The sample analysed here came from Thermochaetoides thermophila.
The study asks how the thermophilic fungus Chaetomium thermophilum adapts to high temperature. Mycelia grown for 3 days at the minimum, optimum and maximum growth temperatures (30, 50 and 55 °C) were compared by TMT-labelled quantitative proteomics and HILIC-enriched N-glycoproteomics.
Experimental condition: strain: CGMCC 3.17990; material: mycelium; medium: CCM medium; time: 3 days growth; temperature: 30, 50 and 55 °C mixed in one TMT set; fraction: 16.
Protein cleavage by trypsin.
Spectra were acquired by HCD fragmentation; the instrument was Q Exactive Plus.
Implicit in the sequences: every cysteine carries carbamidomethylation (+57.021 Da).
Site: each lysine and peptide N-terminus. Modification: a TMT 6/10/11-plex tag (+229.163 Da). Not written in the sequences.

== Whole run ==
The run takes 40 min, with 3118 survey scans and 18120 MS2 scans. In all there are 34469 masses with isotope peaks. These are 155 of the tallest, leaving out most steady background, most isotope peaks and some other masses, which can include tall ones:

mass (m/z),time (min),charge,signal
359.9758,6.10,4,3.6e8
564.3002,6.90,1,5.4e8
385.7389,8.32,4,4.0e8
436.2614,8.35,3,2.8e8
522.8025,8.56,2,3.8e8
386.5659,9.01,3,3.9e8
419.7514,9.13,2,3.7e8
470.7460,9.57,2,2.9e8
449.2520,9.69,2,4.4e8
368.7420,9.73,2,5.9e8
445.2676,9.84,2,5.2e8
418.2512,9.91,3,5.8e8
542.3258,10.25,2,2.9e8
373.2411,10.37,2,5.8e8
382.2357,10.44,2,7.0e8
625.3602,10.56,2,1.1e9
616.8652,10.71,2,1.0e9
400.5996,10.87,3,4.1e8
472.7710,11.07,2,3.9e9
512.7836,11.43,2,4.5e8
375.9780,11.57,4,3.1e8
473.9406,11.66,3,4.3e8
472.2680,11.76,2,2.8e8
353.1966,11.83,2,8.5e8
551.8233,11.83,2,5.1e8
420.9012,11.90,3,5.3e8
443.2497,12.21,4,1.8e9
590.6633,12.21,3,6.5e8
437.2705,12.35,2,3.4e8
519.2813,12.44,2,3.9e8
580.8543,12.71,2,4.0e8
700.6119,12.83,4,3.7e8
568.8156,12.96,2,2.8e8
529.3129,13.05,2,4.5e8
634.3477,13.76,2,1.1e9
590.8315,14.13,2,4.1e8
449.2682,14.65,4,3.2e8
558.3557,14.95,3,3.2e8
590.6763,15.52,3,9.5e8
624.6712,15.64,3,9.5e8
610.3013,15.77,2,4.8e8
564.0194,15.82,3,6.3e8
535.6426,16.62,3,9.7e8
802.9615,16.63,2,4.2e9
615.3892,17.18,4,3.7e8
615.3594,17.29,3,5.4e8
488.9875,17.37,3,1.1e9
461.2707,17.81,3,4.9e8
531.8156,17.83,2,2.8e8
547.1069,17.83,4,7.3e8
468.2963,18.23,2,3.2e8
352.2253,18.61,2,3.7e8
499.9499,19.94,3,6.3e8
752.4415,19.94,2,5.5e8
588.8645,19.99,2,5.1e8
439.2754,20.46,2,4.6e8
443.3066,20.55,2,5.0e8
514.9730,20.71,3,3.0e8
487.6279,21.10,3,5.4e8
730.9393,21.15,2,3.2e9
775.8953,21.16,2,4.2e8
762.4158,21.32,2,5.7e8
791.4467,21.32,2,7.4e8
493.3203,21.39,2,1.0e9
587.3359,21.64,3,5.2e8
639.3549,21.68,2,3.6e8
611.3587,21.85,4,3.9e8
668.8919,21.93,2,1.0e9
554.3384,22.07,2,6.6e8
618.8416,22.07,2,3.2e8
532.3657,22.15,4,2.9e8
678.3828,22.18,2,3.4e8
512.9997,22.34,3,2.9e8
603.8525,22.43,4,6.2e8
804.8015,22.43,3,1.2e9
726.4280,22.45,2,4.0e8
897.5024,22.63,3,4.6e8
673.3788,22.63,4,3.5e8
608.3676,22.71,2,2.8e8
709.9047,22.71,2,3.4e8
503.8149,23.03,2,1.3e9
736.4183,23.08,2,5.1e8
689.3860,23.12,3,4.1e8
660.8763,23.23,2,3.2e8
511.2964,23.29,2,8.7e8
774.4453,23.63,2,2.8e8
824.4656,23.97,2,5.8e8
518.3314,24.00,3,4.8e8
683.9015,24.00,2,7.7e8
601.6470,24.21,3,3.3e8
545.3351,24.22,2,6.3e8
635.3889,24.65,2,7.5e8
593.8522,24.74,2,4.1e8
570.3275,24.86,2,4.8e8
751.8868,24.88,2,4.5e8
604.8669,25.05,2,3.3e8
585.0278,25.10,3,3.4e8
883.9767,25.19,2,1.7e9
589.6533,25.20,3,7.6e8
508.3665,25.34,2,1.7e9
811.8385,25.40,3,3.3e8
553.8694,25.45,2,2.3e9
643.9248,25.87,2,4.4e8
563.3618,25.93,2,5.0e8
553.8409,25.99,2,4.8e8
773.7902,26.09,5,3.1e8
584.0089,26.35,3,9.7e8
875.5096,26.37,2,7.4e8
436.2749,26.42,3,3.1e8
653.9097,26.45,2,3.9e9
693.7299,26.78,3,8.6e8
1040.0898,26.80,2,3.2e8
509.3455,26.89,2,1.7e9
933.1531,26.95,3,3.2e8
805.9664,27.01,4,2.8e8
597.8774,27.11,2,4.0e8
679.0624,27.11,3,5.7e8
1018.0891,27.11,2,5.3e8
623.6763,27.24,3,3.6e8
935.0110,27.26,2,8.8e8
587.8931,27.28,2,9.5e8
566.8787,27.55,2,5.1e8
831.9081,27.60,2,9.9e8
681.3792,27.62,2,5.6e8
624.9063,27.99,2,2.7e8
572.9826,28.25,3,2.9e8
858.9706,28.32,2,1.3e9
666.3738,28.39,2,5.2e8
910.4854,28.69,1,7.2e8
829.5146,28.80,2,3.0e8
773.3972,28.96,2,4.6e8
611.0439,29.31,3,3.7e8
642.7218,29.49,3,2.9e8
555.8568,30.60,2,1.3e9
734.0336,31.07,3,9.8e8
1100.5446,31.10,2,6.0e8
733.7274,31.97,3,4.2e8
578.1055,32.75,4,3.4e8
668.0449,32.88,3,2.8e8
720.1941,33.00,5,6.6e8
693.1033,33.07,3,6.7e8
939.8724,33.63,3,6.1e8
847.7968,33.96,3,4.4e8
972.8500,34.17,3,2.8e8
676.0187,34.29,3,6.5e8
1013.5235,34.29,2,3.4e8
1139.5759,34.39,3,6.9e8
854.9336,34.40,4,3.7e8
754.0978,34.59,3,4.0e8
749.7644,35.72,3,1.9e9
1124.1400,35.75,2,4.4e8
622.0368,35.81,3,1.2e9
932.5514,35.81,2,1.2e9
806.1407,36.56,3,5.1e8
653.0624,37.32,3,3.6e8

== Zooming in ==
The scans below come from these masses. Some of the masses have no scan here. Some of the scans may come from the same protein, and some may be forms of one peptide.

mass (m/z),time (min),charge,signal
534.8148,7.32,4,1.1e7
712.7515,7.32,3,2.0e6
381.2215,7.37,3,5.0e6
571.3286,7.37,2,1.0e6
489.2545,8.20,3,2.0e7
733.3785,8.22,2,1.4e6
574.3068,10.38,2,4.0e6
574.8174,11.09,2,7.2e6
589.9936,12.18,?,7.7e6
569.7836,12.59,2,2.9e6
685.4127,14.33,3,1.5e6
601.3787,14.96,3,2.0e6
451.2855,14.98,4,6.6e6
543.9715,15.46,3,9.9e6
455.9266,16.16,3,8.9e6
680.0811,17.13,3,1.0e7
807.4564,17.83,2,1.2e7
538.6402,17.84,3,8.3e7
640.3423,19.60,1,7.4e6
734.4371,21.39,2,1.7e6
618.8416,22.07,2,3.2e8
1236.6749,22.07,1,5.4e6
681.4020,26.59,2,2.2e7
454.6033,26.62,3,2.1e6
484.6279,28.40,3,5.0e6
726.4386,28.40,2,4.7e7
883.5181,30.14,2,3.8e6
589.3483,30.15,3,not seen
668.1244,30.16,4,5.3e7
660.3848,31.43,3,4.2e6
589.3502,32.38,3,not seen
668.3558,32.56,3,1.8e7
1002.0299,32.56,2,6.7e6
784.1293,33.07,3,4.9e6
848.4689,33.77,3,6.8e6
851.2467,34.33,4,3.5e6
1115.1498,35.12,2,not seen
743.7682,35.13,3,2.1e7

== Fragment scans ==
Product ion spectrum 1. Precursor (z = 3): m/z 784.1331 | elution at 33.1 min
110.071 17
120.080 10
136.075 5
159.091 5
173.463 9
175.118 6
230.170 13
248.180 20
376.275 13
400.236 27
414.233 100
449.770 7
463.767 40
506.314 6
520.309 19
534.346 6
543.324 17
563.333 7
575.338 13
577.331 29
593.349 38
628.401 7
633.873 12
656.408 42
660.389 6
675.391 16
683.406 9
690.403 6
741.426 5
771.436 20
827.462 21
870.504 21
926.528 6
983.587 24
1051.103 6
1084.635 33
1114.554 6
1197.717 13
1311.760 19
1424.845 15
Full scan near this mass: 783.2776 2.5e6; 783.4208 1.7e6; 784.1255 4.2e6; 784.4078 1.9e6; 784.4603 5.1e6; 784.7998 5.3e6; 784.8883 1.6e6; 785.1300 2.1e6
Proposed peptide: IYSPHVLNLTLVDLPGLTR, probability 90%
From: Vacuolar protein sorting-associated protein 1 (CTHT_0061810, G0SFF0, Chaetomium thermophilum)
Labelled peaks: 414.233 (b5 2+) | 656.408 (y6) | 463.767 (b6 2+) | 593.349 (b3) | 1084.635 (y10) | 577.331 (b8 2+) | 983.587 (y9) | 870.504 (y8) | 827.462 (b5) | 771.436 (y7) | 1311.760 (y12) | 520.309 (b7 2+) | 110.071 (imm(H)) | 543.324 (y5) | 675.391 (b10-H2O 2+) | 1424.845 (y13) | 230.170 (intact tag) | 575.338 (b3-H2O) | 1197.717 (y11) | 633.873 (b9 2+) | 506.314 (b2) | 926.528 (b6) | 690.403 (b4) | 175.118 (y1) | 136.075 (imm(Y))

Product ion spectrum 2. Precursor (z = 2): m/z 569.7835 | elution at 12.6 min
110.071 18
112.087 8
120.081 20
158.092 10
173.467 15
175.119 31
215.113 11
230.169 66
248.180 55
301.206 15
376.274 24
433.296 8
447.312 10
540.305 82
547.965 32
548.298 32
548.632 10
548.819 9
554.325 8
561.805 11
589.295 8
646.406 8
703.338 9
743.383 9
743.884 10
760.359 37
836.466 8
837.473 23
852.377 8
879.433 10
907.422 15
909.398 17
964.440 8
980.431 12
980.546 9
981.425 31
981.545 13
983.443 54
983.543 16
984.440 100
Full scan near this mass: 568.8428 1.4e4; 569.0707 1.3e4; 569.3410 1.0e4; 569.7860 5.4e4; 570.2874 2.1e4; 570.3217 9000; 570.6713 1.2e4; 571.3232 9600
Proposed peptide: GGGGMGGGFGR, probability 99%
From: ATP-dependent RNA helicase DED1 (CTHT_0065070, G0SG53, Chaetomium thermophilum)
Labelled peaks: 230.169 (intact tag) | 760.359 (b8) | 175.119 (y1) | 120.081 (imm(F)) | 907.422 (b9) | 215.113 (y2-NH3) | 879.433 (a9) | 158.092 (y1-NH3) | 703.338 (b7) | 589.295 (b5) | 964.440 (b10) | 112.087 (imm(R-NH3)) | 852.377 (y10)

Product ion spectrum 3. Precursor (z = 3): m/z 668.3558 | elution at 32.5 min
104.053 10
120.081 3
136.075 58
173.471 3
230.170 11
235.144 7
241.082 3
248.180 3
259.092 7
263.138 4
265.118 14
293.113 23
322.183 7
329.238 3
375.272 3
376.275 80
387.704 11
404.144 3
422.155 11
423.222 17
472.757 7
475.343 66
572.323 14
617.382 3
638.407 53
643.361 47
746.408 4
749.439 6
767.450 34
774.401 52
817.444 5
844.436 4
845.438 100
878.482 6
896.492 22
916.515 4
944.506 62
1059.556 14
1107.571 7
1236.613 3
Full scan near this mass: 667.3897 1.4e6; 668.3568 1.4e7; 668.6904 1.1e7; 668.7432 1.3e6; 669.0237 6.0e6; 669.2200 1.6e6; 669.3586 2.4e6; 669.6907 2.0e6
Proposed peptide: VNEAMAVYEEYVK, probability 99%
From: Polyadenylate-binding protein (CTHT_0042990, G0SAP2, Chaetomium thermophilum)
Labelled peaks: 845.438 (b6) | 376.275 (y1) | 475.343 (y2) | 944.506 (b7) | 136.075 (imm(Y)) | 638.407 (y3) | 774.401 (b5) | 643.361 (b4) | 767.450 (y4) | 293.113 (internal YE) | 896.492 (y5) | 572.323 (b3) | 1059.556 (y6) | 265.118 (internal YE-CO) | 230.170 (intact tag) | 422.155 (internal YEE) | 104.053 (imm(M)) | 259.092 (internal EE) | 235.144 (internal VY-CO) | 1107.571 (b8) | 749.439 (y4-H2O) | 878.482 (y5-H2O) | 817.444 (a6) | 263.138 (internal VY) | 746.408 (a5) | 916.515 (a7) | 329.238 (b1) | 1236.613 (b9) | 241.082 (internal EE-H2O) | 404.144 (internal YEE-H2O)

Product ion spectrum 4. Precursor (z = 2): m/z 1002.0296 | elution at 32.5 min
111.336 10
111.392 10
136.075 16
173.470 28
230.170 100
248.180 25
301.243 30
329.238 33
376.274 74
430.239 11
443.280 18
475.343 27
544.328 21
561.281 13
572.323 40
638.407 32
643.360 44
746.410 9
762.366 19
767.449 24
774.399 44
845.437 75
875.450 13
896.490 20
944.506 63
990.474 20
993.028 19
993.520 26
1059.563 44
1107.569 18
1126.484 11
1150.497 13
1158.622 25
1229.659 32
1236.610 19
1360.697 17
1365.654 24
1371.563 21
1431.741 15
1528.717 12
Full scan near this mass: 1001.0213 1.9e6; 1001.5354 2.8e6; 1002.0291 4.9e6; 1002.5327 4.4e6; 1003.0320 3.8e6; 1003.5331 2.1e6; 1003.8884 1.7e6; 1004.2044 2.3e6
The same neutral mass as scan 3, at another charge and at about the same time. Shared peaks include scan 3's b8, b9, y1, y2, y3, y4, y5 and y6.
Proposed peptide: VNEAMAVYEEYVK, probability 99%
From: Polyadenylate-binding protein (CTHT_0042990, G0SAP2, Chaetomium thermophilum)
Labelled peaks: 230.170 (intact tag) | 845.437 (b6) | 376.274 (y1) | 944.506 (b7) | 643.360 (b4) | 774.399 (b5) | 1059.563 (y6) | 572.323 (b3) | 329.238 (b1) | 1229.659 (y8) | 638.407 (y3) | 301.243 (a1) | 475.343 (y2) | 993.520 (p-NH3 2+) | 1158.622 (y7) | 767.449 (y4) | 1365.654 (b10) | 544.328 (a3) | 896.490 (y5) | 993.028 (p-H2O 2+) | 1236.610 (b9) | 1107.569 (b8) | 443.280 (b2) | 1360.697 (y9) | 136.075 (imm(Y)) | 1431.741 (y10) | 1528.717 (b11) | 746.410 (a5)

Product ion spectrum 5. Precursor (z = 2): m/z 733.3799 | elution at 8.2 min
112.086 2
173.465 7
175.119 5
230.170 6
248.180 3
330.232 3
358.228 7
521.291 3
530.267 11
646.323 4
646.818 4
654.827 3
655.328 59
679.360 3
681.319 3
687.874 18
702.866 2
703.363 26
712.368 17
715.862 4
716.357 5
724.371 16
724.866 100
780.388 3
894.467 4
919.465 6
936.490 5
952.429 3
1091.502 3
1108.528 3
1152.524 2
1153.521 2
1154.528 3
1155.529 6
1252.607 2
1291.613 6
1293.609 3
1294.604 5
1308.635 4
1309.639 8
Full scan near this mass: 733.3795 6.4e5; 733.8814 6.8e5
Proposed peptide: QYCVRPNSGR, probability 99%
From: Putative VAMP-associated protein (CTHT_0063680, G0SEG6, Chaetomium thermophilum)
Labelled peaks: 724.866 (p-NH3 2+) | 724.371 (p-H2O 2+) | 530.267 (y5) | 358.228 (b1) | 230.170 (intact tag) | 919.465 (b5-NH3) | 936.490 (b5) | 175.119 (y1) | 646.323 (b9 2+) | 780.388 (b4) | 330.232 (a1) | 681.319 (b3) | 1108.528 (y9) | 1091.502 (y9-NH3) | 521.291 (b2) | 112.086 (imm(R-NH3))

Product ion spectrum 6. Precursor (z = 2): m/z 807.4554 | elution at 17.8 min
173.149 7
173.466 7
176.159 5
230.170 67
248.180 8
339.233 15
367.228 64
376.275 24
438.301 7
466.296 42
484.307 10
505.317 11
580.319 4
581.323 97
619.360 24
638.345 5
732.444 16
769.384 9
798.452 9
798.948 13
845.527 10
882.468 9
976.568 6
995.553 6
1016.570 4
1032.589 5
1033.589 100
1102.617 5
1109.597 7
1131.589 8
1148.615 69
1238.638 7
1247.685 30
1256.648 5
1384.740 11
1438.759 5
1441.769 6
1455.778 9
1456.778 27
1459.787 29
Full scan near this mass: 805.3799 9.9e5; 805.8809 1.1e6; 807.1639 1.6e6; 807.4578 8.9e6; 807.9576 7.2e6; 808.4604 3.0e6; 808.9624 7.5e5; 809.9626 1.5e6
Proposed peptide: HVN[+0.9840]GMLLNEK, probability 99%
From: Polyadenylate-binding protein (CTHT_0042990, G0SAP2, Chaetomium thermophilum)
Labelled peaks: 1033.589 (y7) | 581.323 (b3) | 1148.615 (y8) | 230.170 (intact tag) | 367.228 (b1) | 466.296 (b2) | 1247.685 (y9) | 376.275 (y1) | 619.360 (y3) | 732.444 (y4) | 339.233 (a1) | 798.948 (p-NH3 2+) | 505.317 (y2) | 845.527 (y5) | 798.452 (p-H2O 2+) | 769.384 (b5) | 882.468 (b6) | 1131.589 (y8-NH3) | 438.301 (a2) | 1238.638 (b9) | 1109.597 (b8) | 976.568 (y6) | 995.553 (b7) | 638.345 (b4) | 1016.570 (y7-NH3)

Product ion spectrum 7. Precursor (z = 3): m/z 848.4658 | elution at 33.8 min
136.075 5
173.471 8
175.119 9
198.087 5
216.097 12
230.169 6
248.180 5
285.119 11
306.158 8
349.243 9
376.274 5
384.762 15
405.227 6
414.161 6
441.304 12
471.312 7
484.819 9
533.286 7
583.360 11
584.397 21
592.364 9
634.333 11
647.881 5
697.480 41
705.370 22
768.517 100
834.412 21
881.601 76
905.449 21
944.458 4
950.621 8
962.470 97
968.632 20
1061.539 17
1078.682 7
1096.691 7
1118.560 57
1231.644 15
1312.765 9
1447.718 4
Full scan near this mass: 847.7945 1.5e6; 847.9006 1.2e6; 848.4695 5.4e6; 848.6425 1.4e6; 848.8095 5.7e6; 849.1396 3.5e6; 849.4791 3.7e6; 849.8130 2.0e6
Proposed peptide: LQLLAISQSELGVGAEATQVMR, probability 90%
From: AP-1 complex subunit gamma (CTHT_0067850, G0SGW9, Chaetomium thermophilum)
Labelled peaks: 768.517 (b5) | 962.470 (y9) | 881.601 (b6) | 1118.560 (y11) | 697.480 (b4) | 705.370 (y6) | 905.449 (y8) | 834.412 (y7) | 584.397 (b3) | 968.632 (b7) | 1061.539 (y10) | 1231.644 (y12) | 216.097 (internal SQ) | 634.333 (y5) | 175.119 (y1) | 1312.765 (b10) | 950.621 (b7-H2O) | 306.158 (y2) | 1078.682 (b8-H2O) | 533.286 (y4) | 1096.691 (b8) | 471.312 (b2) | 230.169 (intact tag) | 405.227 (y3) | 198.087 (internal SQ-H2O) | 1447.718 (y14) | 944.458 (y9-H2O)

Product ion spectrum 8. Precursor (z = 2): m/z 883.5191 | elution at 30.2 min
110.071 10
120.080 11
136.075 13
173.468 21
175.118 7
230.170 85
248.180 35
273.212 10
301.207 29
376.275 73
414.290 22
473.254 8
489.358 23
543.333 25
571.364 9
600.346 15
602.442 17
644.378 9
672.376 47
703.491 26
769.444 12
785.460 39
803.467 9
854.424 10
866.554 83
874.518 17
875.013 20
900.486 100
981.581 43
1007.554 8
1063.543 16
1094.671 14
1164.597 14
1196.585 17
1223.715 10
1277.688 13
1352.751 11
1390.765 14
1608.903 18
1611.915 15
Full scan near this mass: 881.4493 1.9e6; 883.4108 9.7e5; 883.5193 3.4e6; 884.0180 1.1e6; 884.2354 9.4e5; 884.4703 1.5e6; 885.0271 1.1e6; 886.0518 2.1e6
Proposed peptide: ALEELN[+0.9840]YTLIK, probability 99%
From: Polyadenylate-binding protein (CTHT_0042990, G0SAP2, Chaetomium thermophilum)
Labelled peaks: 900.486 (b6) | 230.170 (intact tag) | 866.554 (y5) | 376.275 (y1) | 672.376 (b4) | 981.581 (y6) | 785.460 (b5) | 301.207 (b1) | 703.491 (y4) | 543.333 (b3) | 489.358 (y2) | 414.290 (b2) | 875.013 (p-NH3 2+) | 602.442 (y3) | 874.518 (p-H2O 2+) | 1063.543 (b7) | 1094.671 (y7) | 1164.597 (b8) | 1390.765 (b10) | 1277.688 (b9) | 136.075 (imm(Y)) | 1352.751 (y9) | 273.212 (a1) | 1223.715 (y8) | 644.378 (a4)

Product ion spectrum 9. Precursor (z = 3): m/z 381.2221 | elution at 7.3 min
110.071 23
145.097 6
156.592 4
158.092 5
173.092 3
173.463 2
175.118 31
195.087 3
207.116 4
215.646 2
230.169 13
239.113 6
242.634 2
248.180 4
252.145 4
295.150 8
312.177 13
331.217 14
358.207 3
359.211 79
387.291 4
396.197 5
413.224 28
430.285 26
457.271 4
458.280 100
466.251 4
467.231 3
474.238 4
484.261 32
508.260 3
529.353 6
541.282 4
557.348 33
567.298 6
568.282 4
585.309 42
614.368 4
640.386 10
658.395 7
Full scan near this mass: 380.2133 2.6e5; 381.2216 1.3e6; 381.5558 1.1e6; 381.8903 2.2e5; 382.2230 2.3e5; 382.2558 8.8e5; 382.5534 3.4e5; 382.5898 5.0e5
Proposed peptide: EVVTATHR, probability 99%
From: Uncharacterized protein (CTHT_0054260, G0SBP0, Chaetomium thermophilum)
Labelled peaks: 458.280 (b2) | 359.211 (b1) | 585.309 (y5) | 557.348 (b3) | 484.261 (y4) | 175.118 (y1) | 413.224 (y3) | 430.285 (a2) | 110.071 (imm(H)) | 331.217 (a1) | 230.169 (intact tag) | 312.177 (y2) | 640.386 (b4-H2O) | 295.150 (y2-NH3) | 658.395 (b4) | 567.298 (y5-H2O) | 529.353 (a3) | 145.097 (internal TA-CO) | 239.113 (internal TH) | 158.092 (y1-NH3) | 396.197 (y3-NH3) | 466.251 (y4-H2O) | 156.592 (y2 2+) | 568.282 (y5-NH3) | 207.116 (y3 2+) | 467.231 (y4-NH3) | 173.092 (internal TA) | 242.634 (y4 2+)

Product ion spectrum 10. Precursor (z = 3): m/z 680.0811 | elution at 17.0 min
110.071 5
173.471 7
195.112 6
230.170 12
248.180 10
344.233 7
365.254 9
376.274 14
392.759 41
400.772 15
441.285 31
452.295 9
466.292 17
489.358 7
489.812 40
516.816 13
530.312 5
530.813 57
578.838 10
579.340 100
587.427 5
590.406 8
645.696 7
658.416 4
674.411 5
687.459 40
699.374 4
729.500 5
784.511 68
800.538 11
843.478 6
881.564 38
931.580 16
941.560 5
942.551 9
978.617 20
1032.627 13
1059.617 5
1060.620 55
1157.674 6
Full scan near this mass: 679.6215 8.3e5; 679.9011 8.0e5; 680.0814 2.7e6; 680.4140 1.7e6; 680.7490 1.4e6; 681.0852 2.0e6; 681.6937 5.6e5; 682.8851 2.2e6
Proposed peptide: KAAAMEPPPPTLK, probability 99%
From: Vacuolar protein sorting-associated protein 1 (CTHT_0061810, G0SFF0, Chaetomium thermophilum)
Labelled peaks: 579.340 (b7 2+) | 784.511 (y5) | 530.813 (b6 2+) | 1060.620 (b6) | 392.759 (y5 2+) | 687.459 (y4) | 489.812 (y7 2+) | 881.564 (y6) | 441.285 (y6 2+) | 978.617 (y7) | 466.292 (b5 2+) | 931.580 (b5) | 400.772 (b4 2+) | 376.274 (y1) | 1032.627 (a6) | 230.170 (intact tag) | 800.538 (b4) | 365.254 (b3 2+) | 590.406 (y3) | 344.233 (y4 2+) | 489.358 (y2) | 195.112 (internal PP) | 1157.674 (b7) | 674.411 (p-NH3 3+) | 587.427 (b1) | 729.500 (b3)

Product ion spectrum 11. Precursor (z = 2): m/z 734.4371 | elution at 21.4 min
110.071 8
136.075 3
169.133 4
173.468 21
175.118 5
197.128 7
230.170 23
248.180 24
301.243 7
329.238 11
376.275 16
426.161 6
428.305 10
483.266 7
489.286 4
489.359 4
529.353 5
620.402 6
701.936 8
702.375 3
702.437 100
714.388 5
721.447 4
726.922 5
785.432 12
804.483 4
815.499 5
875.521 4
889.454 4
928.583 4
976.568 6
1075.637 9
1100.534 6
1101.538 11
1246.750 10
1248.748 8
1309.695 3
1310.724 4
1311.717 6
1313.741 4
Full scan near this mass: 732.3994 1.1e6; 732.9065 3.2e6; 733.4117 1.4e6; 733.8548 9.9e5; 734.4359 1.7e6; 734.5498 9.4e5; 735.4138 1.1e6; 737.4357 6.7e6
Proposed peptide: VVTAM[+15.9949]TMLK, probability 99%
From: proteasome endopeptidase complex (CTHT_0054640, G0SBS7, Chaetomium thermophilum)
Labelled peaks: 702.437 (p-CH4SO 2+) | 230.170 (intact tag) | 376.275 (y1) | 329.238 (b1) | 428.305 (b2) | 1075.637 (y8-CH4SO) | 301.243 (a1) | 976.568 (y7-CH4SO) | 620.402 (y3) | 529.353 (b3) | 721.447 (y4) | 804.483 (y5-CH4SO) | 875.521 (y6-CH4SO) | 489.359 (y2)

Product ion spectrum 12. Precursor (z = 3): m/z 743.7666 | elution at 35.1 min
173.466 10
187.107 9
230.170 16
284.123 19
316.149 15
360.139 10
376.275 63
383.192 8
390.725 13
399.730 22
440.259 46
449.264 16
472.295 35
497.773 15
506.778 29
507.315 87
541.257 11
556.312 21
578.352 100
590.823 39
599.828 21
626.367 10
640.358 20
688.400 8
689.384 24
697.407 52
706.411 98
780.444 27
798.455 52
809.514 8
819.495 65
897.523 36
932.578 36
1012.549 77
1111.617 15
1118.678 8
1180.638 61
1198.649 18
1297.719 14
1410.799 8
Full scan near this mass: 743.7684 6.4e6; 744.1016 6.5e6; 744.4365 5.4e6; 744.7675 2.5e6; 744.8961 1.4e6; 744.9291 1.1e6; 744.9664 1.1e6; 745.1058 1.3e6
Proposed peptide: IEPGATVDVSVLLQAMK, probability 99%
From: Putative VAMP-associated protein (CTHT_0063680, G0SEG6, Chaetomium thermophilum)
Labelled peaks: 578.352 (y3) | 706.411 (y4) | 507.315 (y2) | 1012.549 (b8) | 819.495 (y5) | 376.275 (y1) | 1180.638 (b10-H2O) | 798.455 (b6) | 697.407 (b5) | 932.578 (y6) | 897.523 (b7) | 472.295 (b2) | 780.444 (b6-H2O) | 689.384 (y4-NH3) | 284.123 (internal EPG) | 1198.649 (b10) | 230.170 (intact tag) | 316.149 (internal TVD) | 1111.617 (b9) | 1297.719 (b11) | 541.257 (internal PGATVD) | 626.367 (b4) | 187.107 (internal VS) | 688.400 (y4-H2O) | 1118.678 (y8) | 1410.799 (b12)

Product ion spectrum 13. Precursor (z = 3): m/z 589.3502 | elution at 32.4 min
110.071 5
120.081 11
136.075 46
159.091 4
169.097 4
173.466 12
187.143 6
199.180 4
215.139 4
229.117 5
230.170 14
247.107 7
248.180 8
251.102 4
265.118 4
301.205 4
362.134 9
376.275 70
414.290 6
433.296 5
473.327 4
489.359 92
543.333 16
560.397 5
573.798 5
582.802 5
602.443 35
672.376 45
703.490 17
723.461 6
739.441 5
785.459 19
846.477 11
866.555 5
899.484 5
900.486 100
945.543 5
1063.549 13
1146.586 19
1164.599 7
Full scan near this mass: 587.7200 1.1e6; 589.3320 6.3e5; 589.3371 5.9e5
Same neutral mass as scan 8, at another charge, but 2 min later. Shared peaks include scan 8's b6, b7, b8, y1, y2, y3, y4 and y5.
Proposed peptide: ALEELN[+0.9840]YTLIK, probability 99%
From: Polyadenylate-binding protein (CTHT_0042990, G0SAP2, Chaetomium thermophilum)
Labelled peaks: 900.486 (b6) | 489.359 (y2) | 376.275 (y1) | 136.075 (imm(Y)) | 672.376 (b4) | 602.443 (y3) | 1146.586 (b8-H2O) | 785.459 (b5) | 703.490 (y4) | 543.333 (b3) | 230.170 (intact tag) | 1063.549 (b7) | 247.107 (internal YT-H2O) | 1164.599 (b8) | 414.290 (b2) | 187.143 (internal TL-CO) | 866.555 (y5) | 229.117 (internal LN[+0.9840]) | 265.118 (internal YT) | 215.139 (internal TL) | 301.205 (b1)

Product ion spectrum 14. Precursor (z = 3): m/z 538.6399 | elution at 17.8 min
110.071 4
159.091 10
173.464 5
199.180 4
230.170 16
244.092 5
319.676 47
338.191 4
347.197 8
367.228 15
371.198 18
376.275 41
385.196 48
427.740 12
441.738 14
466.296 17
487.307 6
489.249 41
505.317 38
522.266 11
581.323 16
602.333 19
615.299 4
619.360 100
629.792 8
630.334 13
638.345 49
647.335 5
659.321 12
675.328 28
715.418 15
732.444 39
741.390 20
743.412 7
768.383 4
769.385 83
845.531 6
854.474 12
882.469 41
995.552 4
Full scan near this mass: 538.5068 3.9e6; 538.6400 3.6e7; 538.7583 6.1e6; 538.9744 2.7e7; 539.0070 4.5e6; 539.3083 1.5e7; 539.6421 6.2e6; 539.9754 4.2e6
Same neutral mass as scan 6, in a different charge state and at about the same time. Recurring here: scan 6's b5, b6, b7, y1, y2, y3, y4 and y5.
Proposed peptide: HVN[+0.9840]GMLLNEK, probability 99%
From: Polyadenylate-binding protein (CTHT_0042990, G0SAP2, Chaetomium thermophilum)
Labelled peaks: 619.360 (y3) | 769.385 (b5) | 638.345 (b4) | 385.196 (b5 2+) | 319.676 (b4 2+) | 882.469 (b6) | 376.275 (y1) | 732.444 (y4) | 505.317 (y2) | 741.390 (a5) | 602.333 (y3-NH3) | 466.296 (b2) | 581.323 (b3) | 230.170 (intact tag) | 715.418 (y4-NH3) | 367.228 (b1) | 441.738 (b6 2+) | 854.474 (a6) | 487.307 (y2-H2O) | 845.531 (y5) | 244.092 (internal NE) | 995.552 (b7) | 110.071 (imm(H))

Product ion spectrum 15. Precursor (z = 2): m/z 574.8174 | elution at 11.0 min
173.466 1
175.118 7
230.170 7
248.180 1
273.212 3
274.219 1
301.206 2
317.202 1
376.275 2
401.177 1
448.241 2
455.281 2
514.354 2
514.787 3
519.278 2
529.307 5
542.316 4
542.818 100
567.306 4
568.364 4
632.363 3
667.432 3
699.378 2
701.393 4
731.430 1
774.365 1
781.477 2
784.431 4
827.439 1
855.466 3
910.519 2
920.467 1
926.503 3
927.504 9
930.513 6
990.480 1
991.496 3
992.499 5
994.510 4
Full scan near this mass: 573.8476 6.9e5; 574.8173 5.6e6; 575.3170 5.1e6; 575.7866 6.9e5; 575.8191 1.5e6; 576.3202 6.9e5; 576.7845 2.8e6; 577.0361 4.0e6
Proposed peptide: AM[+15.9949]AIVNER, probability 90%
From: Vacuolar protein sorting-associated protein 1 (CTHT_0061810, G0SFF0, Chaetomium thermophilum)
Labelled peaks: 542.818 (p-CH4SO 2+) | 175.118 (y1) | 230.170 (intact tag) | 568.364 (b4-CH4SO) | 784.431 (y7-CH4SO) | 701.393 (y6) | 667.432 (b5-CH4SO) | 273.212 (a1) | 632.363 (b4) | 301.206 (b1) | 455.281 (b3-CH4SO) | 910.519 (b7-CH4SO) | 781.477 (b6-CH4SO) | 448.241 (b2) | 519.278 (b3) | 731.430 (b5) | 401.177 (y3-NH3)

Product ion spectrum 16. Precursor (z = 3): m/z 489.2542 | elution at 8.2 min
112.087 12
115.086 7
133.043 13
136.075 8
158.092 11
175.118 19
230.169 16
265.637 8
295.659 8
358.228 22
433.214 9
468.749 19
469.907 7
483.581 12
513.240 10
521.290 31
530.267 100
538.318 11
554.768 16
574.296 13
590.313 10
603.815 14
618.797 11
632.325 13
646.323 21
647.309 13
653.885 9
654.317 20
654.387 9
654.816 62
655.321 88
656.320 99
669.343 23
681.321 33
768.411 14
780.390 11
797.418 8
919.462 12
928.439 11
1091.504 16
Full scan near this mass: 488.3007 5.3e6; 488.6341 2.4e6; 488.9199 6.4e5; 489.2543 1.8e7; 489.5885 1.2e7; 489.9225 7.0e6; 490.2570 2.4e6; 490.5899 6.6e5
Same neutral mass as scan 5, at another charge and at about the same time. The peaks in common include scan 5's b1, b2, b3, b4, b9 2+, y1 and y5.
Proposed peptide: QYCVRPNSGR, probability 99%
From: Putative VAMP-associated protein (CTHT_0063680, G0SEG6, Chaetomium thermophilum)
Labelled peaks: 530.267 (y5) | 681.321 (b3) | 521.290 (b2) | 669.343 (y6-NH3) | 358.228 (b1) | 646.323 (b9 2+) | 175.118 (y1) | 468.749 (b5 2+) | 230.169 (intact tag) | 554.768 (y9 2+) | 1091.504 (y9-NH3) | 768.411 (y7-NH3) | 133.043 (imm(C(cam))) | 574.296 (b7 2+) | 483.581 (p-NH3 3+) | 919.462 (b5-NH3) | 112.087 (imm(R-NH3)) | 780.390 (b4) | 928.439 (y8-NH3) | 158.092 (y1-NH3) | 513.240 (y5-NH3) | 433.214 (y4) | 265.637 (y5 2+) | 136.075 (imm(Y))

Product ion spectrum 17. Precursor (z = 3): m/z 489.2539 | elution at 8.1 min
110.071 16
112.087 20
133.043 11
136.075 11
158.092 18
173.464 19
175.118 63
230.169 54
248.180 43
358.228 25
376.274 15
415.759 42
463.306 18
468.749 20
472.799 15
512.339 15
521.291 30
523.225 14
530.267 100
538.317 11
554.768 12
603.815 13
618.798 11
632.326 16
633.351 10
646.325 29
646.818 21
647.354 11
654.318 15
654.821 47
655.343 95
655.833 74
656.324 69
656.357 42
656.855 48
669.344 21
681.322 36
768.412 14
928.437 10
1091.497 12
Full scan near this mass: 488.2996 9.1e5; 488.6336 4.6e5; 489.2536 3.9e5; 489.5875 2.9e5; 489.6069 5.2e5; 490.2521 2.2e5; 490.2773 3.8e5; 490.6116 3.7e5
Same precursor as scan 16 and at about the same time. Recurring here: that scan's b1, b2, b3, b5 2+, b9 2+, y1, y5 and y9 2+.
Proposed peptide: QYCVRPNSGR, probability 99%
From: Putative VAMP-associated protein (CTHT_0063680, G0SEG6, Chaetomium thermophilum)
Labelled peaks: 530.267 (y5) | 175.118 (y1) | 230.169 (intact tag) | 681.322 (b3) | 521.291 (b2) | 646.325 (b9 2+) | 358.228 (b1) | 669.344 (y6-NH3) | 112.087 (imm(R-NH3)) | 468.749 (b5 2+) | 158.092 (y1-NH3) | 768.412 (y7-NH3) | 1091.497 (y9-NH3) | 554.768 (y9 2+) | 136.075 (imm(Y)) | 133.043 (imm(C(cam))) | 928.437 (y8-NH3)

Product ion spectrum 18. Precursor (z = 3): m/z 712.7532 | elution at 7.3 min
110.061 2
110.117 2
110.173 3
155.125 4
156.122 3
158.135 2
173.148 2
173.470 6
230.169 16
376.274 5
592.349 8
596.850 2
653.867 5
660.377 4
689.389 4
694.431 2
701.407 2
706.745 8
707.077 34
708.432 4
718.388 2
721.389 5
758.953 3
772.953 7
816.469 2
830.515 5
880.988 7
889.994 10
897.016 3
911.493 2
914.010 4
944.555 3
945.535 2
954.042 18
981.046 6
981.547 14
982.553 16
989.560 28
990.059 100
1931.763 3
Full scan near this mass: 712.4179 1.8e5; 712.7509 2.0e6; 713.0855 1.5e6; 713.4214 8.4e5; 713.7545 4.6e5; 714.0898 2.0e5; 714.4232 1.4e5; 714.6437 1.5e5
Proposed peptide: NKENNKESEK, probability 99%
From: Polyadenylate-binding protein (CTHT_0042990, G0SAP2, Chaetomium thermophilum)
Labelled peaks: 707.077 (p-NH3 3+) | 230.169 (intact tag) | 706.745 (p-H2O 3+) | 592.349 (y3) | 772.953 (b7 2+) | 880.988 (b9 2+) | 721.389 (y4) | 376.274 (y1) | 830.515 (b3) | 653.867 (y7 2+) | 708.432 (b6 2+) | 897.016 (y9 2+) | 944.555 (b4) | 718.388 (y8 2+) | 596.850 (y6 2+) | 816.469 (b8 2+)

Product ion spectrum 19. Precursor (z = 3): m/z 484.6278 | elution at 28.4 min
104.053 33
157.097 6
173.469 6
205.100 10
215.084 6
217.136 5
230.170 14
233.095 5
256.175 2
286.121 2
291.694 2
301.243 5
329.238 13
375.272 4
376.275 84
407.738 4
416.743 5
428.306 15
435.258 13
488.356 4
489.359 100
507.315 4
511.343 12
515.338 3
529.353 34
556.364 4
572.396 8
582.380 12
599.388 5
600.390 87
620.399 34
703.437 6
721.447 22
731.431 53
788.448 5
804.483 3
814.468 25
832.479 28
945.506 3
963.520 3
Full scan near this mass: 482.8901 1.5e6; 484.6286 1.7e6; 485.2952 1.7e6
Against scan 11, the neutral mass is about 16.00 Da lighter. Shared peaks include scan 11's b1, b2, b3, y1, y2, y3 and y4.
Proposed peptide: VVTAMTMLK, probability 99%
From: proteasome endopeptidase complex (CTHT_0054640, G0SBS7, Chaetomium thermophilum)
Labelled peaks: 489.359 (y2) | 600.390 (b4) | 376.275 (y1) | 731.431 (b5) | 620.399 (y3) | 529.353 (b3) | 104.053 (imm(M)) | 832.479 (b6) | 814.468 (b6-H2O) | 721.447 (y4) | 428.306 (b2) | 230.170 (intact tag) | 329.238 (b1) | 582.380 (b4-H2O) | 511.343 (b3-H2O) | 205.100 (internal MT-CO) | 572.396 (a4) | 703.437 (y4-H2O) | 215.084 (internal MT-H2O) | 233.095 (internal MT) | 301.243 (a1) | 945.506 (b7-H2O) | 804.483 (a6) | 963.520 (b7)

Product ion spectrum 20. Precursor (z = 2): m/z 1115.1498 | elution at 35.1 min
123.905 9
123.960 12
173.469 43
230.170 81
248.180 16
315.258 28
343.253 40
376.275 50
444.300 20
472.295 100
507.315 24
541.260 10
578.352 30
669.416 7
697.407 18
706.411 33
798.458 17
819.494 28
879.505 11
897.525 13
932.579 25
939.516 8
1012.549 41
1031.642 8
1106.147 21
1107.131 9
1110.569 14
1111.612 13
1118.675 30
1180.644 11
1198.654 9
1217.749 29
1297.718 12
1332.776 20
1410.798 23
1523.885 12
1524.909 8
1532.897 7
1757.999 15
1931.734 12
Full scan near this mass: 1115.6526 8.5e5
The same neutral mass as scan 12, at another charge and at about the same time. Shared peaks include that scan's b12, y1, y2, y3, y4, y5, y6 and y8.
Proposed peptide: IEPGATVDVSVLLQAMK, probability 99%
From: Putative VAMP-associated protein (CTHT_0063680, G0SEG6, Chaetomium thermophilum)
Labelled peaks: 472.295 (b2) | 230.170 (intact tag) | 376.275 (y1) | 1012.549 (b8) | 343.253 (b1) | 706.411 (y4) | 578.352 (y3) | 1118.675 (y8) | 1217.749 (y9) | 315.258 (a1) | 819.494 (y5) | 932.579 (y6) | 507.315 (y2) | 1410.798 (b12) | 1106.147 (p-H2O 2+) | 444.300 (a2) | 1332.776 (y10) | 697.407 (b5) | 798.458 (b6) | 1757.999 (y15) | 897.525 (b7) | 1111.612 (b9) | 1297.718 (b11) | 1523.885 (b13) | 879.505 (y15 2+) | 1180.644 (b10-H2O) | 541.260 (internal PGATVD) | 1198.654 (b10) | 1031.642 (y7) | 669.416 (a5) | 1532.897 (y12)

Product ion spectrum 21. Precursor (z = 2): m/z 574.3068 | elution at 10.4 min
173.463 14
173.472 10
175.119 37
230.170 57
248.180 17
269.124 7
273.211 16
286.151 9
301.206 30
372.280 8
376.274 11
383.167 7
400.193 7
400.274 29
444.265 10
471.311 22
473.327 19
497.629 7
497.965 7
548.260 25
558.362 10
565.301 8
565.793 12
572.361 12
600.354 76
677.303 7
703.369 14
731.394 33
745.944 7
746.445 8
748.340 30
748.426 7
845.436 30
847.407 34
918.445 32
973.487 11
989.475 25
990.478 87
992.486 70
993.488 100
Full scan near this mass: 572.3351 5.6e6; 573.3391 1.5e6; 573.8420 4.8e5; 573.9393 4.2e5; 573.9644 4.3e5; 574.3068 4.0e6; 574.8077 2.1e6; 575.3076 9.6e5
Proposed peptide: AVAEMNQR, probability 99%
From: Polyadenylate-binding protein (CTHT_0042990, G0SAP2, Chaetomium thermophilum)
Labelled peaks: 600.354 (b4) | 230.170 (intact tag) | 175.119 (y1) | 847.407 (y7) | 731.394 (b5) | 301.206 (b1) | 845.436 (b6) | 748.340 (y6) | 400.274 (b2) | 548.260 (y4) | 471.311 (b3) | 273.211 (a1) | 565.793 (p-NH3 2+) | 572.361 (a4) | 973.487 (b7) | 286.151 (y2-NH3) | 565.301 (p-H2O 2+) | 372.280 (a2) | 677.303 (y5) | 400.193 (y3-NH3)

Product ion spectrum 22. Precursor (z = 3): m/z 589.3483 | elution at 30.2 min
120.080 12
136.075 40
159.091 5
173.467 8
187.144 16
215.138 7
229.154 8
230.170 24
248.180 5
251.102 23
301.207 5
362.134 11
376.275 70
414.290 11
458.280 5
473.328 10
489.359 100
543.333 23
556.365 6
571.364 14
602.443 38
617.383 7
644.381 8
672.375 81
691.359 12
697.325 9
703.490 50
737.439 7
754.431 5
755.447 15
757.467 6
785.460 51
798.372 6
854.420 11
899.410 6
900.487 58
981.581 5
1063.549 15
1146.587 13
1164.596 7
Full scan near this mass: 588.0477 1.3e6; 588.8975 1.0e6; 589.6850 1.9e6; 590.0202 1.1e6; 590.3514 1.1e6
Same neutral mass as scan 8, at another charge and at about the same time. Recurring here: that scan's b6, b7, b8, y1, y2, y3, y4 and y6.
Proposed peptide: ALEELN[+0.9840]YTLIK, probability 99%
From: Polyadenylate-binding protein (CTHT_0042990, G0SAP2, Chaetomium thermophilum)
Labelled peaks: 489.359 (y2) | 672.375 (b4) | 376.275 (y1) | 900.487 (b6) | 785.460 (b5) | 703.490 (y4) | 136.075 (imm(Y)) | 602.443 (y3) | 230.170 (intact tag) | 543.333 (b3) | 187.144 (internal TL-CO) | 1063.549 (b7) | 1146.587 (b8-H2O) | 414.290 (b2) | 644.381 (a4) | 215.138 (internal TL) | 1164.596 (b8) | 757.467 (a5) | 301.207 (b1) | 981.581 (y6)

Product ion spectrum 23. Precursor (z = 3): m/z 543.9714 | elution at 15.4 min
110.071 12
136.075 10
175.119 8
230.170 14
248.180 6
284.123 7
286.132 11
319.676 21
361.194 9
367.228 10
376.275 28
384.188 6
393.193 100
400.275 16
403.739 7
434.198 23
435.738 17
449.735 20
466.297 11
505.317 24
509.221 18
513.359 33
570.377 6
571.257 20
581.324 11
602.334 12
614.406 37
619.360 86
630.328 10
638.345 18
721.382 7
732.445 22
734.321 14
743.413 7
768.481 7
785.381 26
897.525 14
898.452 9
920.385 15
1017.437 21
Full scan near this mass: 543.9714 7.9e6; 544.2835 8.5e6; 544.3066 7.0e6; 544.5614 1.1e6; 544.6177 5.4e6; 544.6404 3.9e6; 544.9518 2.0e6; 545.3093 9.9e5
Compared with scan 14, this peptide measures about 15.99 Da heavier. Recurring here: scan 14's b2, b3, b4, b4 2+, y1, y2, y3 and y4. Moved by the same mass, divided by the ion's charge: scan 14's b5 to 785.381, b5 2+ to 393.193, b6 2+ to 449.735.
Proposed peptide: HVN[+0.9840]GM[+15.9949]LLNEK, probability 99%
From: Polyadenylate-binding protein (CTHT_0042990, G0SAP2, Chaetomium thermophilum)
Labelled peaks: 393.193 (b5 2+) | 619.360 (y3) | 376.275 (y1) | 785.381 (b5) | 505.317 (y2) | 732.445 (y4) | 319.676 (b4 2+) | 449.735 (b6 2+) | 638.345 (b4) | 230.170 (intact tag) | 110.071 (imm(H)) | 602.334 (y3-NH3) | 581.324 (b3) | 466.297 (b2) | 367.228 (b1) | 721.382 (b5-CH4SO) | 384.188 (b5-H2O 2+)

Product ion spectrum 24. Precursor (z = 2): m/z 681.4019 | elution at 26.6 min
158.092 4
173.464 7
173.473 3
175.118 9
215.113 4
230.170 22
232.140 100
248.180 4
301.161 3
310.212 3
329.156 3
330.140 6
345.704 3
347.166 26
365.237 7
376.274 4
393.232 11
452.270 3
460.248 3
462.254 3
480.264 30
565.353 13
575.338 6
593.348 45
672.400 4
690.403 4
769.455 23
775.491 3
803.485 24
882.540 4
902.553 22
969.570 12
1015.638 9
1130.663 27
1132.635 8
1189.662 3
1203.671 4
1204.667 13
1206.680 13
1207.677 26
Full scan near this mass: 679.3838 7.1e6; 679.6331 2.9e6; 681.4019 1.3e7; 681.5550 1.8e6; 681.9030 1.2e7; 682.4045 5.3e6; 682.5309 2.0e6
Proposed peptide: YSIPIVIN[+0.9840]GR, probability 99%
From: ATP-dependent RNA helicase DED1 (CTHT_0065070, G0SG53, Chaetomium thermophilum)
Labelled peaks: 232.140 (y2) | 593.348 (b3) | 480.264 (b2) | 1130.663 (b8) | 347.166 (y3) | 803.485 (b5) | 769.455 (y7) | 902.553 (b6) | 230.170 (intact tag) | 565.353 (a3) | 969.570 (y9) | 393.232 (b1) | 175.118 (y1) | 1015.638 (b7) | 365.237 (a1) | 330.140 (y3-NH3) | 575.338 (b3-H2O) | 882.540 (y8) | 672.400 (y6) | 215.113 (y2-NH3) | 690.403 (b4) | 158.092 (y1-NH3) | 310.212 (internal PIV) | 462.254 (b2-H2O) | 329.156 (y3-H2O) | 775.491 (a5) | 452.270 (a2) | 460.248 (y4)

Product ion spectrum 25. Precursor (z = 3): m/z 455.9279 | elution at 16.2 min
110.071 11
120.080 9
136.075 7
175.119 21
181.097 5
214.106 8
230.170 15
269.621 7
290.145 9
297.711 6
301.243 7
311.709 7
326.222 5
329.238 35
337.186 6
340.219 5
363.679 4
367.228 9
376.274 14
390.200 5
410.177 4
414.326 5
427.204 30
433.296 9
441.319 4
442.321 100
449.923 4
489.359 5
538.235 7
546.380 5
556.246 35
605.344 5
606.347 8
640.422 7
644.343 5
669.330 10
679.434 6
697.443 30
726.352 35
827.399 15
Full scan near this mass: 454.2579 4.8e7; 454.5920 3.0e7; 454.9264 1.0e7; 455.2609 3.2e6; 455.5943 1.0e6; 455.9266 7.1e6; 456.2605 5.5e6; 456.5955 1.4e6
Proposed peptide: VLPTGLEHDR, probability 99%
From: Putative molybdenum ion binding protein (CTHT_0033010, G0S5H8, Chaetomium thermophilum)
Labelled peaks: 442.321 (b2) | 556.246 (y4) | 726.352 (y6) | 329.238 (b1) | 697.443 (b5) | 427.204 (y3) | 175.119 (y1) | 827.399 (y7) | 230.170 (intact tag) | 110.071 (imm(H)) | 669.330 (y5) | 290.145 (y2) | 214.106 (y3 2+) | 301.243 (a1) | 640.422 (b4) | 538.235 (y4-H2O) | 269.621 (y4-H2O 2+) | 679.434 (b5-H2O) | 414.326 (a2) | 410.177 (y3-NH3) | 449.923 (p-H2O 3+) | 363.679 (y6 2+)

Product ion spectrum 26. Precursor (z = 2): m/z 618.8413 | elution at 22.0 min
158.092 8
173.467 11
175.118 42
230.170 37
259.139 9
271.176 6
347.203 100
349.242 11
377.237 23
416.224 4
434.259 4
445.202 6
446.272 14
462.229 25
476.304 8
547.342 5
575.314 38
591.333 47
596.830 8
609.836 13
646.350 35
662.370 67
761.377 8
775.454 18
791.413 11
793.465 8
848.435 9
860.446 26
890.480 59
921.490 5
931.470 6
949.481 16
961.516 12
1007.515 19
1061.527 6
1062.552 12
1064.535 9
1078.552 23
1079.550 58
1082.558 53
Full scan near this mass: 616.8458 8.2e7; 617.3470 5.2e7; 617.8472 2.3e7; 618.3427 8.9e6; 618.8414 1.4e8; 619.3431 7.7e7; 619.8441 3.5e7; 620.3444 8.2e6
Proposed peptide: FGIDEGTLR, probability 99%
From: Uncharacterized protein (CTHT_0028760, G0S7T6, Chaetomium thermophilum)
Labelled peaks: 662.370 (b4) | 175.118 (y1) | 575.314 (y5) | 230.170 (intact tag) | 860.446 (y8) | 377.237 (b1) | 949.481 (b7) | 446.272 (y4) | 609.836 (p-H2O 2+) | 791.413 (b5) | 349.242 (a1) | 848.435 (b6) | 158.092 (y1-NH3) | 931.470 (b7-H2O) | 271.176 (y2-NH3) | 547.342 (b3) | 921.490 (a7) | 434.259 (b2)

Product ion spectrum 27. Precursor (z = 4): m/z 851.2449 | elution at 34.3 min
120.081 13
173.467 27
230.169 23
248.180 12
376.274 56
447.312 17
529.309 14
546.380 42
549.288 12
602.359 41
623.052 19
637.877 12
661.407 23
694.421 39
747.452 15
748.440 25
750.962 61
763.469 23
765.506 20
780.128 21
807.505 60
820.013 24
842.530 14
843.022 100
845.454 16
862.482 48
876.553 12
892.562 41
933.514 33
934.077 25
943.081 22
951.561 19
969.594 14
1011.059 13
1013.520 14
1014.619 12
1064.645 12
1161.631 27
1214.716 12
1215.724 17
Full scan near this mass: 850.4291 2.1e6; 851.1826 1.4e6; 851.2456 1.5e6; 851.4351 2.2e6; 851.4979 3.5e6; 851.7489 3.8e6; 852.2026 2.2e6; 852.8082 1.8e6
Proposed peptide: YIQKPN[+0.9840]AIILAVTAANVDLANSDGLK at M+1, probability 75%; or YIQ[+0.9840]KPNAIILAVTAANVDLANSDGLK at M+1, probability 10%
From: Vacuolar protein sorting-associated protein 1 (CTHT_0061810, G0SFF0, Chaetomium thermophilum)
Labelled peaks (best match): 843.022 (b11 2+) | 750.962 (b9 2+) | 807.505 (b10 2+) | 376.274 (y1) | 862.482 (y6) | 546.380 (y3) | 892.562 (b12 2+) | 602.359 (b6 2+) | 694.421 (b8 2+) | 933.514 (y7) | 1161.631 (y9) | 934.077 (b13-H2O 2+) | 748.440 (y5) | 661.407 (y4) | 230.169 (intact tag) | 943.081 (b13 2+) | 845.454 (y6-NH3) | 969.594 (b14-H2O 2+) | 637.877 (b7 2+)

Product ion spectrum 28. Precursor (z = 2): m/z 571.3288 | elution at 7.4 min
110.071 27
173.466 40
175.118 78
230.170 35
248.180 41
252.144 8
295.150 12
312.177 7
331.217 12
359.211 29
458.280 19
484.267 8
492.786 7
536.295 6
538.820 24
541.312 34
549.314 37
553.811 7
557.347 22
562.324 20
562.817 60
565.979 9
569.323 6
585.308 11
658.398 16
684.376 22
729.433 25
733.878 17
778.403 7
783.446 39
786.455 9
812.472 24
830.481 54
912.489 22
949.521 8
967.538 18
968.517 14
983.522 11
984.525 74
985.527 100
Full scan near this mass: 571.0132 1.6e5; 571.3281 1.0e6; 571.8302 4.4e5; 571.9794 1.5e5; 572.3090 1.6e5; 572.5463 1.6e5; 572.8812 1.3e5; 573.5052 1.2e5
The same neutral mass as scan 9, in a different charge state and at about the same time. Shared peaks include scan 9's b1, b2, b3, b4, y1, y2 and y5.
Proposed peptide: EVVTATHR, probability 99%
From: Uncharacterized protein (CTHT_0054260, G0SBP0, Chaetomium thermophilum)
Labelled peaks: 175.118 (y1) | 562.817 (p-NH3 2+) | 830.481 (b6) | 783.446 (y7) | 230.170 (intact tag) | 359.211 (b1) | 110.071 (imm(H)) | 729.433 (b5) | 812.472 (b6-H2O) | 557.347 (b3) | 684.376 (y6) | 562.324 (p-H2O 2+) | 458.280 (b2) | 967.538 (b7) | 658.398 (b4) | 331.217 (a1) | 295.150 (y2-NH3) | 585.308 (y5) | 949.521 (b7-H2O) | 312.177 (y2)

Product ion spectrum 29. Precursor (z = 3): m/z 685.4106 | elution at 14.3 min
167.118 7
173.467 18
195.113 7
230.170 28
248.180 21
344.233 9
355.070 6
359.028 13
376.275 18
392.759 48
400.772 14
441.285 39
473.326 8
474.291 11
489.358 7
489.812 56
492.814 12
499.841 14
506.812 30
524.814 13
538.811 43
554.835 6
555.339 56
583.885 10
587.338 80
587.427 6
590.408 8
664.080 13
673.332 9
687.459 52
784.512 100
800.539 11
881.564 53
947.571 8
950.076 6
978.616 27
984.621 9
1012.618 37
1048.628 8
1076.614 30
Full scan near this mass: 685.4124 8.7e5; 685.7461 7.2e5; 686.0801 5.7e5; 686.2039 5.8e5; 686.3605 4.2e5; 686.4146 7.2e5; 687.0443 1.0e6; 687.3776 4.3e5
Against scan 10, this peptide measures about 15.99 Da heavier. Recurring here: that scan's y4, y4 2+, y5, y5 2+, y6, y6 2+, y7 and y7 2+. Moved by the same mass, divided by the ion's charge: scan 10's b5 to 947.571, b5 2+ to 474.291, b6 to 1076.614, b6 2+ to 538.811, b7 2+ to 587.338.
Proposed peptide: KAAAM[+15.9949]EPPPPTLK, probability 99%
From: Vacuolar protein sorting-associated protein 1 (CTHT_0061810, G0SFF0, Chaetomium thermophilum)
Labelled peaks: 784.512 (y5) | 587.338 (b7 2+) | 489.812 (y7 2+) | 881.564 (y6) | 687.459 (y4) | 392.759 (y5 2+) | 538.811 (b6 2+) | 441.285 (y6 2+) | 1012.618 (b6-CH4SO) | 1076.614 (b6) | 230.170 (intact tag) | 978.616 (y7) | 376.275 (y1) | 400.772 (b4 2+) | 664.080 (p-CH4SO 3+) | 474.291 (b5 2+) | 800.539 (b4) | 344.233 (y4 2+) | 590.408 (y3) | 947.571 (b5) | 489.358 (y2) | 167.118 (internal PP-CO) | 195.113 (internal PP) | 587.427 (b1)

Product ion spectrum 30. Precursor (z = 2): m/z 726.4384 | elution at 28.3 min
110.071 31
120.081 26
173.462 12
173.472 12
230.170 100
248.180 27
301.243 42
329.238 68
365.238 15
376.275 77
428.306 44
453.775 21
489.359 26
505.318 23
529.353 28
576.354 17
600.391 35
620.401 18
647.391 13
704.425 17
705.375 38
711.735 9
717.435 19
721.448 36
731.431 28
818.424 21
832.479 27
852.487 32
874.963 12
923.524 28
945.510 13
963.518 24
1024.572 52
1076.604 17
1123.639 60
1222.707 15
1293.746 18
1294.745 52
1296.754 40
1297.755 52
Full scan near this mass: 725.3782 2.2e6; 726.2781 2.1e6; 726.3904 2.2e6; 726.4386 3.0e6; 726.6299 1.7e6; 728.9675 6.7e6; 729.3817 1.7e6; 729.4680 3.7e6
Same neutral mass as scan 19, in a different charge state and at about the same time. Recurring here: scan 19's b4, b5, b6, b7, y1, y2, y3 and y4.
Proposed peptide: VVTAMTMLK, probability 99%
From: proteasome endopeptidase complex (CTHT_0054640, G0SBS7, Chaetomium thermophilum)
Labelled peaks: 230.170 (intact tag) | 376.275 (y1) | 329.238 (b1) | 1123.639 (y8) | 1024.572 (y7) | 428.306 (b2) | 301.243 (a1) | 721.448 (y4) | 600.391 (b4) | 852.487 (y5) | 923.524 (y6) | 529.353 (b3) | 731.431 (b5) | 832.479 (b6) | 489.359 (y2) | 963.518 (b7) | 717.435 (p-H2O 2+) | 620.401 (y3) | 1076.604 (b8) | 704.425 (y4-NH3) | 945.510 (b7-H2O)

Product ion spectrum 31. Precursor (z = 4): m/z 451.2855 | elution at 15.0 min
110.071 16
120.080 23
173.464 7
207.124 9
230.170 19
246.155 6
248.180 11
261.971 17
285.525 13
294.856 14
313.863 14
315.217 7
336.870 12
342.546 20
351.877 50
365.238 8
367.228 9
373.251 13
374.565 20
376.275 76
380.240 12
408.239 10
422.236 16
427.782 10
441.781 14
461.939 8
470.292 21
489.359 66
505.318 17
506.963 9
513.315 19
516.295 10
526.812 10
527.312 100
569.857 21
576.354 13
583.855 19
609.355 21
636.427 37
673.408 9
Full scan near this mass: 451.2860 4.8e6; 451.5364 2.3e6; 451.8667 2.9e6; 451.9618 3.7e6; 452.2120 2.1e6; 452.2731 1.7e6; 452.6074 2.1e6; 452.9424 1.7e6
Proposed peptide: KTGHGNIFIK, probability 99%
From: Polyadenylate-binding protein (CTHT_0042990, G0SAP2, Chaetomium thermophilum)
Labelled peaks: 527.312 (b6 2+) | 376.275 (y1) | 489.359 (y2) | 351.877 (b6 3+) | 636.427 (y3) | 120.080 (imm(F)) | 470.292 (b5 2+) | 583.855 (b7 2+) | 230.170 (intact tag) | 110.071 (imm(H)) | 294.856 (b4 3+) | 313.863 (b5 3+) | 441.781 (b4 2+) | 373.251 (b3 2+)

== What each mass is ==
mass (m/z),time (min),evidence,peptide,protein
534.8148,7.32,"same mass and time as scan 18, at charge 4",NKENNKESEK,Polyadenylate-binding protein (G0SAP2)
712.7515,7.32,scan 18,NKENNKESEK,Polyadenylate-binding protein (G0SAP2)
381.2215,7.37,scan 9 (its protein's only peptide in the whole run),EVVTATHR,Uncharacterized protein (G0SBP0) (rests on one peptide)
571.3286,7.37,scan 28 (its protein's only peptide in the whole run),EVVTATHR,Uncharacterized protein (G0SBP0) (rests on one peptide)
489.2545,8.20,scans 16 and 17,QYCVRPNSGR,Putative VAMP-associated protein (G0SEG6)
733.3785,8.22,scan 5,QYCVRPNSGR,Putative VAMP-associated protein (G0SEG6)
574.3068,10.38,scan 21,AVAEMNQR,Polyadenylate-binding protein (G0SAP2)
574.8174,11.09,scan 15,AM[+15.9949]AIVNER,Vacuolar protein sorting-associated protein 1 (G0SFF0)
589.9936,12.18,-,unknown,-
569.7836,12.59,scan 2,GGGGMGGGFGR,ATP-dependent RNA helicase DED1 (G0SG53)
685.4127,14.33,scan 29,KAAAM[+15.9949]EPPPPTLK,Vacuolar protein sorting-associated protein 1 (G0SFF0)
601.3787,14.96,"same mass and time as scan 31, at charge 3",KTGHGNIFIK,Polyadenylate-binding protein (G0SAP2)
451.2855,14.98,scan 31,KTGHGNIFIK,Polyadenylate-binding protein (G0SAP2)
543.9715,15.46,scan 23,HVN[+0.9840]GM[+15.9949]LLNEK,Polyadenylate-binding protein (G0SAP2)
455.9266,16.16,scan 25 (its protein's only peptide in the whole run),VLPTGLEHDR,Putative molybdenum ion binding protein (G0S5H8) (rests on one peptide)
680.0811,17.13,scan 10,KAAAMEPPPPTLK,Vacuolar protein sorting-associated protein 1 (G0SFF0)
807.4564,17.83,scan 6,HVN[+0.9840]GMLLNEK,Polyadenylate-binding protein (G0SAP2)
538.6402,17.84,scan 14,HVN[+0.9840]GMLLNEK,Polyadenylate-binding protein (G0SAP2)
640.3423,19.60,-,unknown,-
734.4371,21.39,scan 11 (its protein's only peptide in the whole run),VVTAM[+15.9949]TMLK,proteasome endopeptidase complex (G0SBS7) (rests on one peptide)
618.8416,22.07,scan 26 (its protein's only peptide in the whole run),FGIDEGTLR,Uncharacterized protein (G0S7T6) (rests on one peptide)
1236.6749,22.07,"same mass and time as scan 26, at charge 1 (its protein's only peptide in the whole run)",FGIDEGTLR,Uncharacterized protein (G0S7T6) (rests on one peptide)
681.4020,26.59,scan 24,YSIPIVIN[+0.9840]GR,ATP-dependent RNA helicase DED1 (G0SG53)
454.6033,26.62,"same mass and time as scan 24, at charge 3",YSIPIVIN[+0.9840]GR,ATP-dependent RNA helicase DED1 (G0SG53)
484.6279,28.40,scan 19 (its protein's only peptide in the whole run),VVTAMTMLK,proteasome endopeptidase complex (G0SBS7) (rests on one peptide)
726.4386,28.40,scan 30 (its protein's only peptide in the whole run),VVTAMTMLK,proteasome endopeptidase complex (G0SBS7) (rests on one peptide)
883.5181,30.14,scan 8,ALEELN[+0.9840]YTLIK,Polyadenylate-binding protein (G0SAP2)
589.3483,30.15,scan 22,ALEELN[+0.9840]YTLIK,Polyadenylate-binding protein (G0SAP2)
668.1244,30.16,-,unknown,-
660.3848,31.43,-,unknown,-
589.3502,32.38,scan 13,ALEELN[+0.9840]YTLIK,Polyadenylate-binding protein (G0SAP2)
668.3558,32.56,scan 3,VNEAMAVYEEYVK,Polyadenylate-binding protein (G0SAP2)
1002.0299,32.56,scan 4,VNEAMAVYEEYVK,Polyadenylate-binding protein (G0SAP2)
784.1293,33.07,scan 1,IYSPHVLNLTLVDLPGLTR,Vacuolar protein sorting-associated protein 1 (G0SFF0)
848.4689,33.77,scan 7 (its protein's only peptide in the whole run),LQLLAISQSELGVGAEATQVMR,AP-1 complex subunit gamma (G0SGW9) (rests on one peptide)
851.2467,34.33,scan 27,YIQKPN[+0.9840]AIILAVTAANVDLANSDGLK at M+1 (uncertain),Vacuolar protein sorting-associated protein 1 (G0SFF0)
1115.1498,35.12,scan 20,IEPGATVDVSVLLQAMK,Putative VAMP-associated protein (G0SEG6)
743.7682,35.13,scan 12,IEPGATVDVSVLLQAMK,Putative VAMP-associated protein (G0SEG6)

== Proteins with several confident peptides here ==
- Scans 1, 10, 15, 27 and 29: 4 peptides of Vacuolar protein sorting-associated protein 1 (CTHT_0061810, G0SFF0, Chaetomium thermophilum). These scans cover residues 158-176, 197-222, 532-539 and 586-598 of its 698 residues.
- Scans 2 and 24: 2 peptides of ATP-dependent RNA helicase DED1 (CTHT_0065070, G0SG53, Chaetomium thermophilum). These scans cover residues 110-120 and 208-217 of its 658 residues.
- Scans 3, 4, 6, 8, 13, 14, 18, 21, 22, 23 and 31: 6 peptides of Polyadenylate-binding protein (CTHT_0042990, G0SAP2, Chaetomium thermophilum). These scans cover residues 125-135, 152-161, 215-224, 397-406, 450-457 and 732-744 of its 777 residues.
- Scans 5, 12, 16, 17 and 20: 2 peptides of Putative VAMP-associated protein (CTHT_0063680, G0SEG6, Chaetomium thermophilum). These scans cover residues 45-71 of its 285 residues.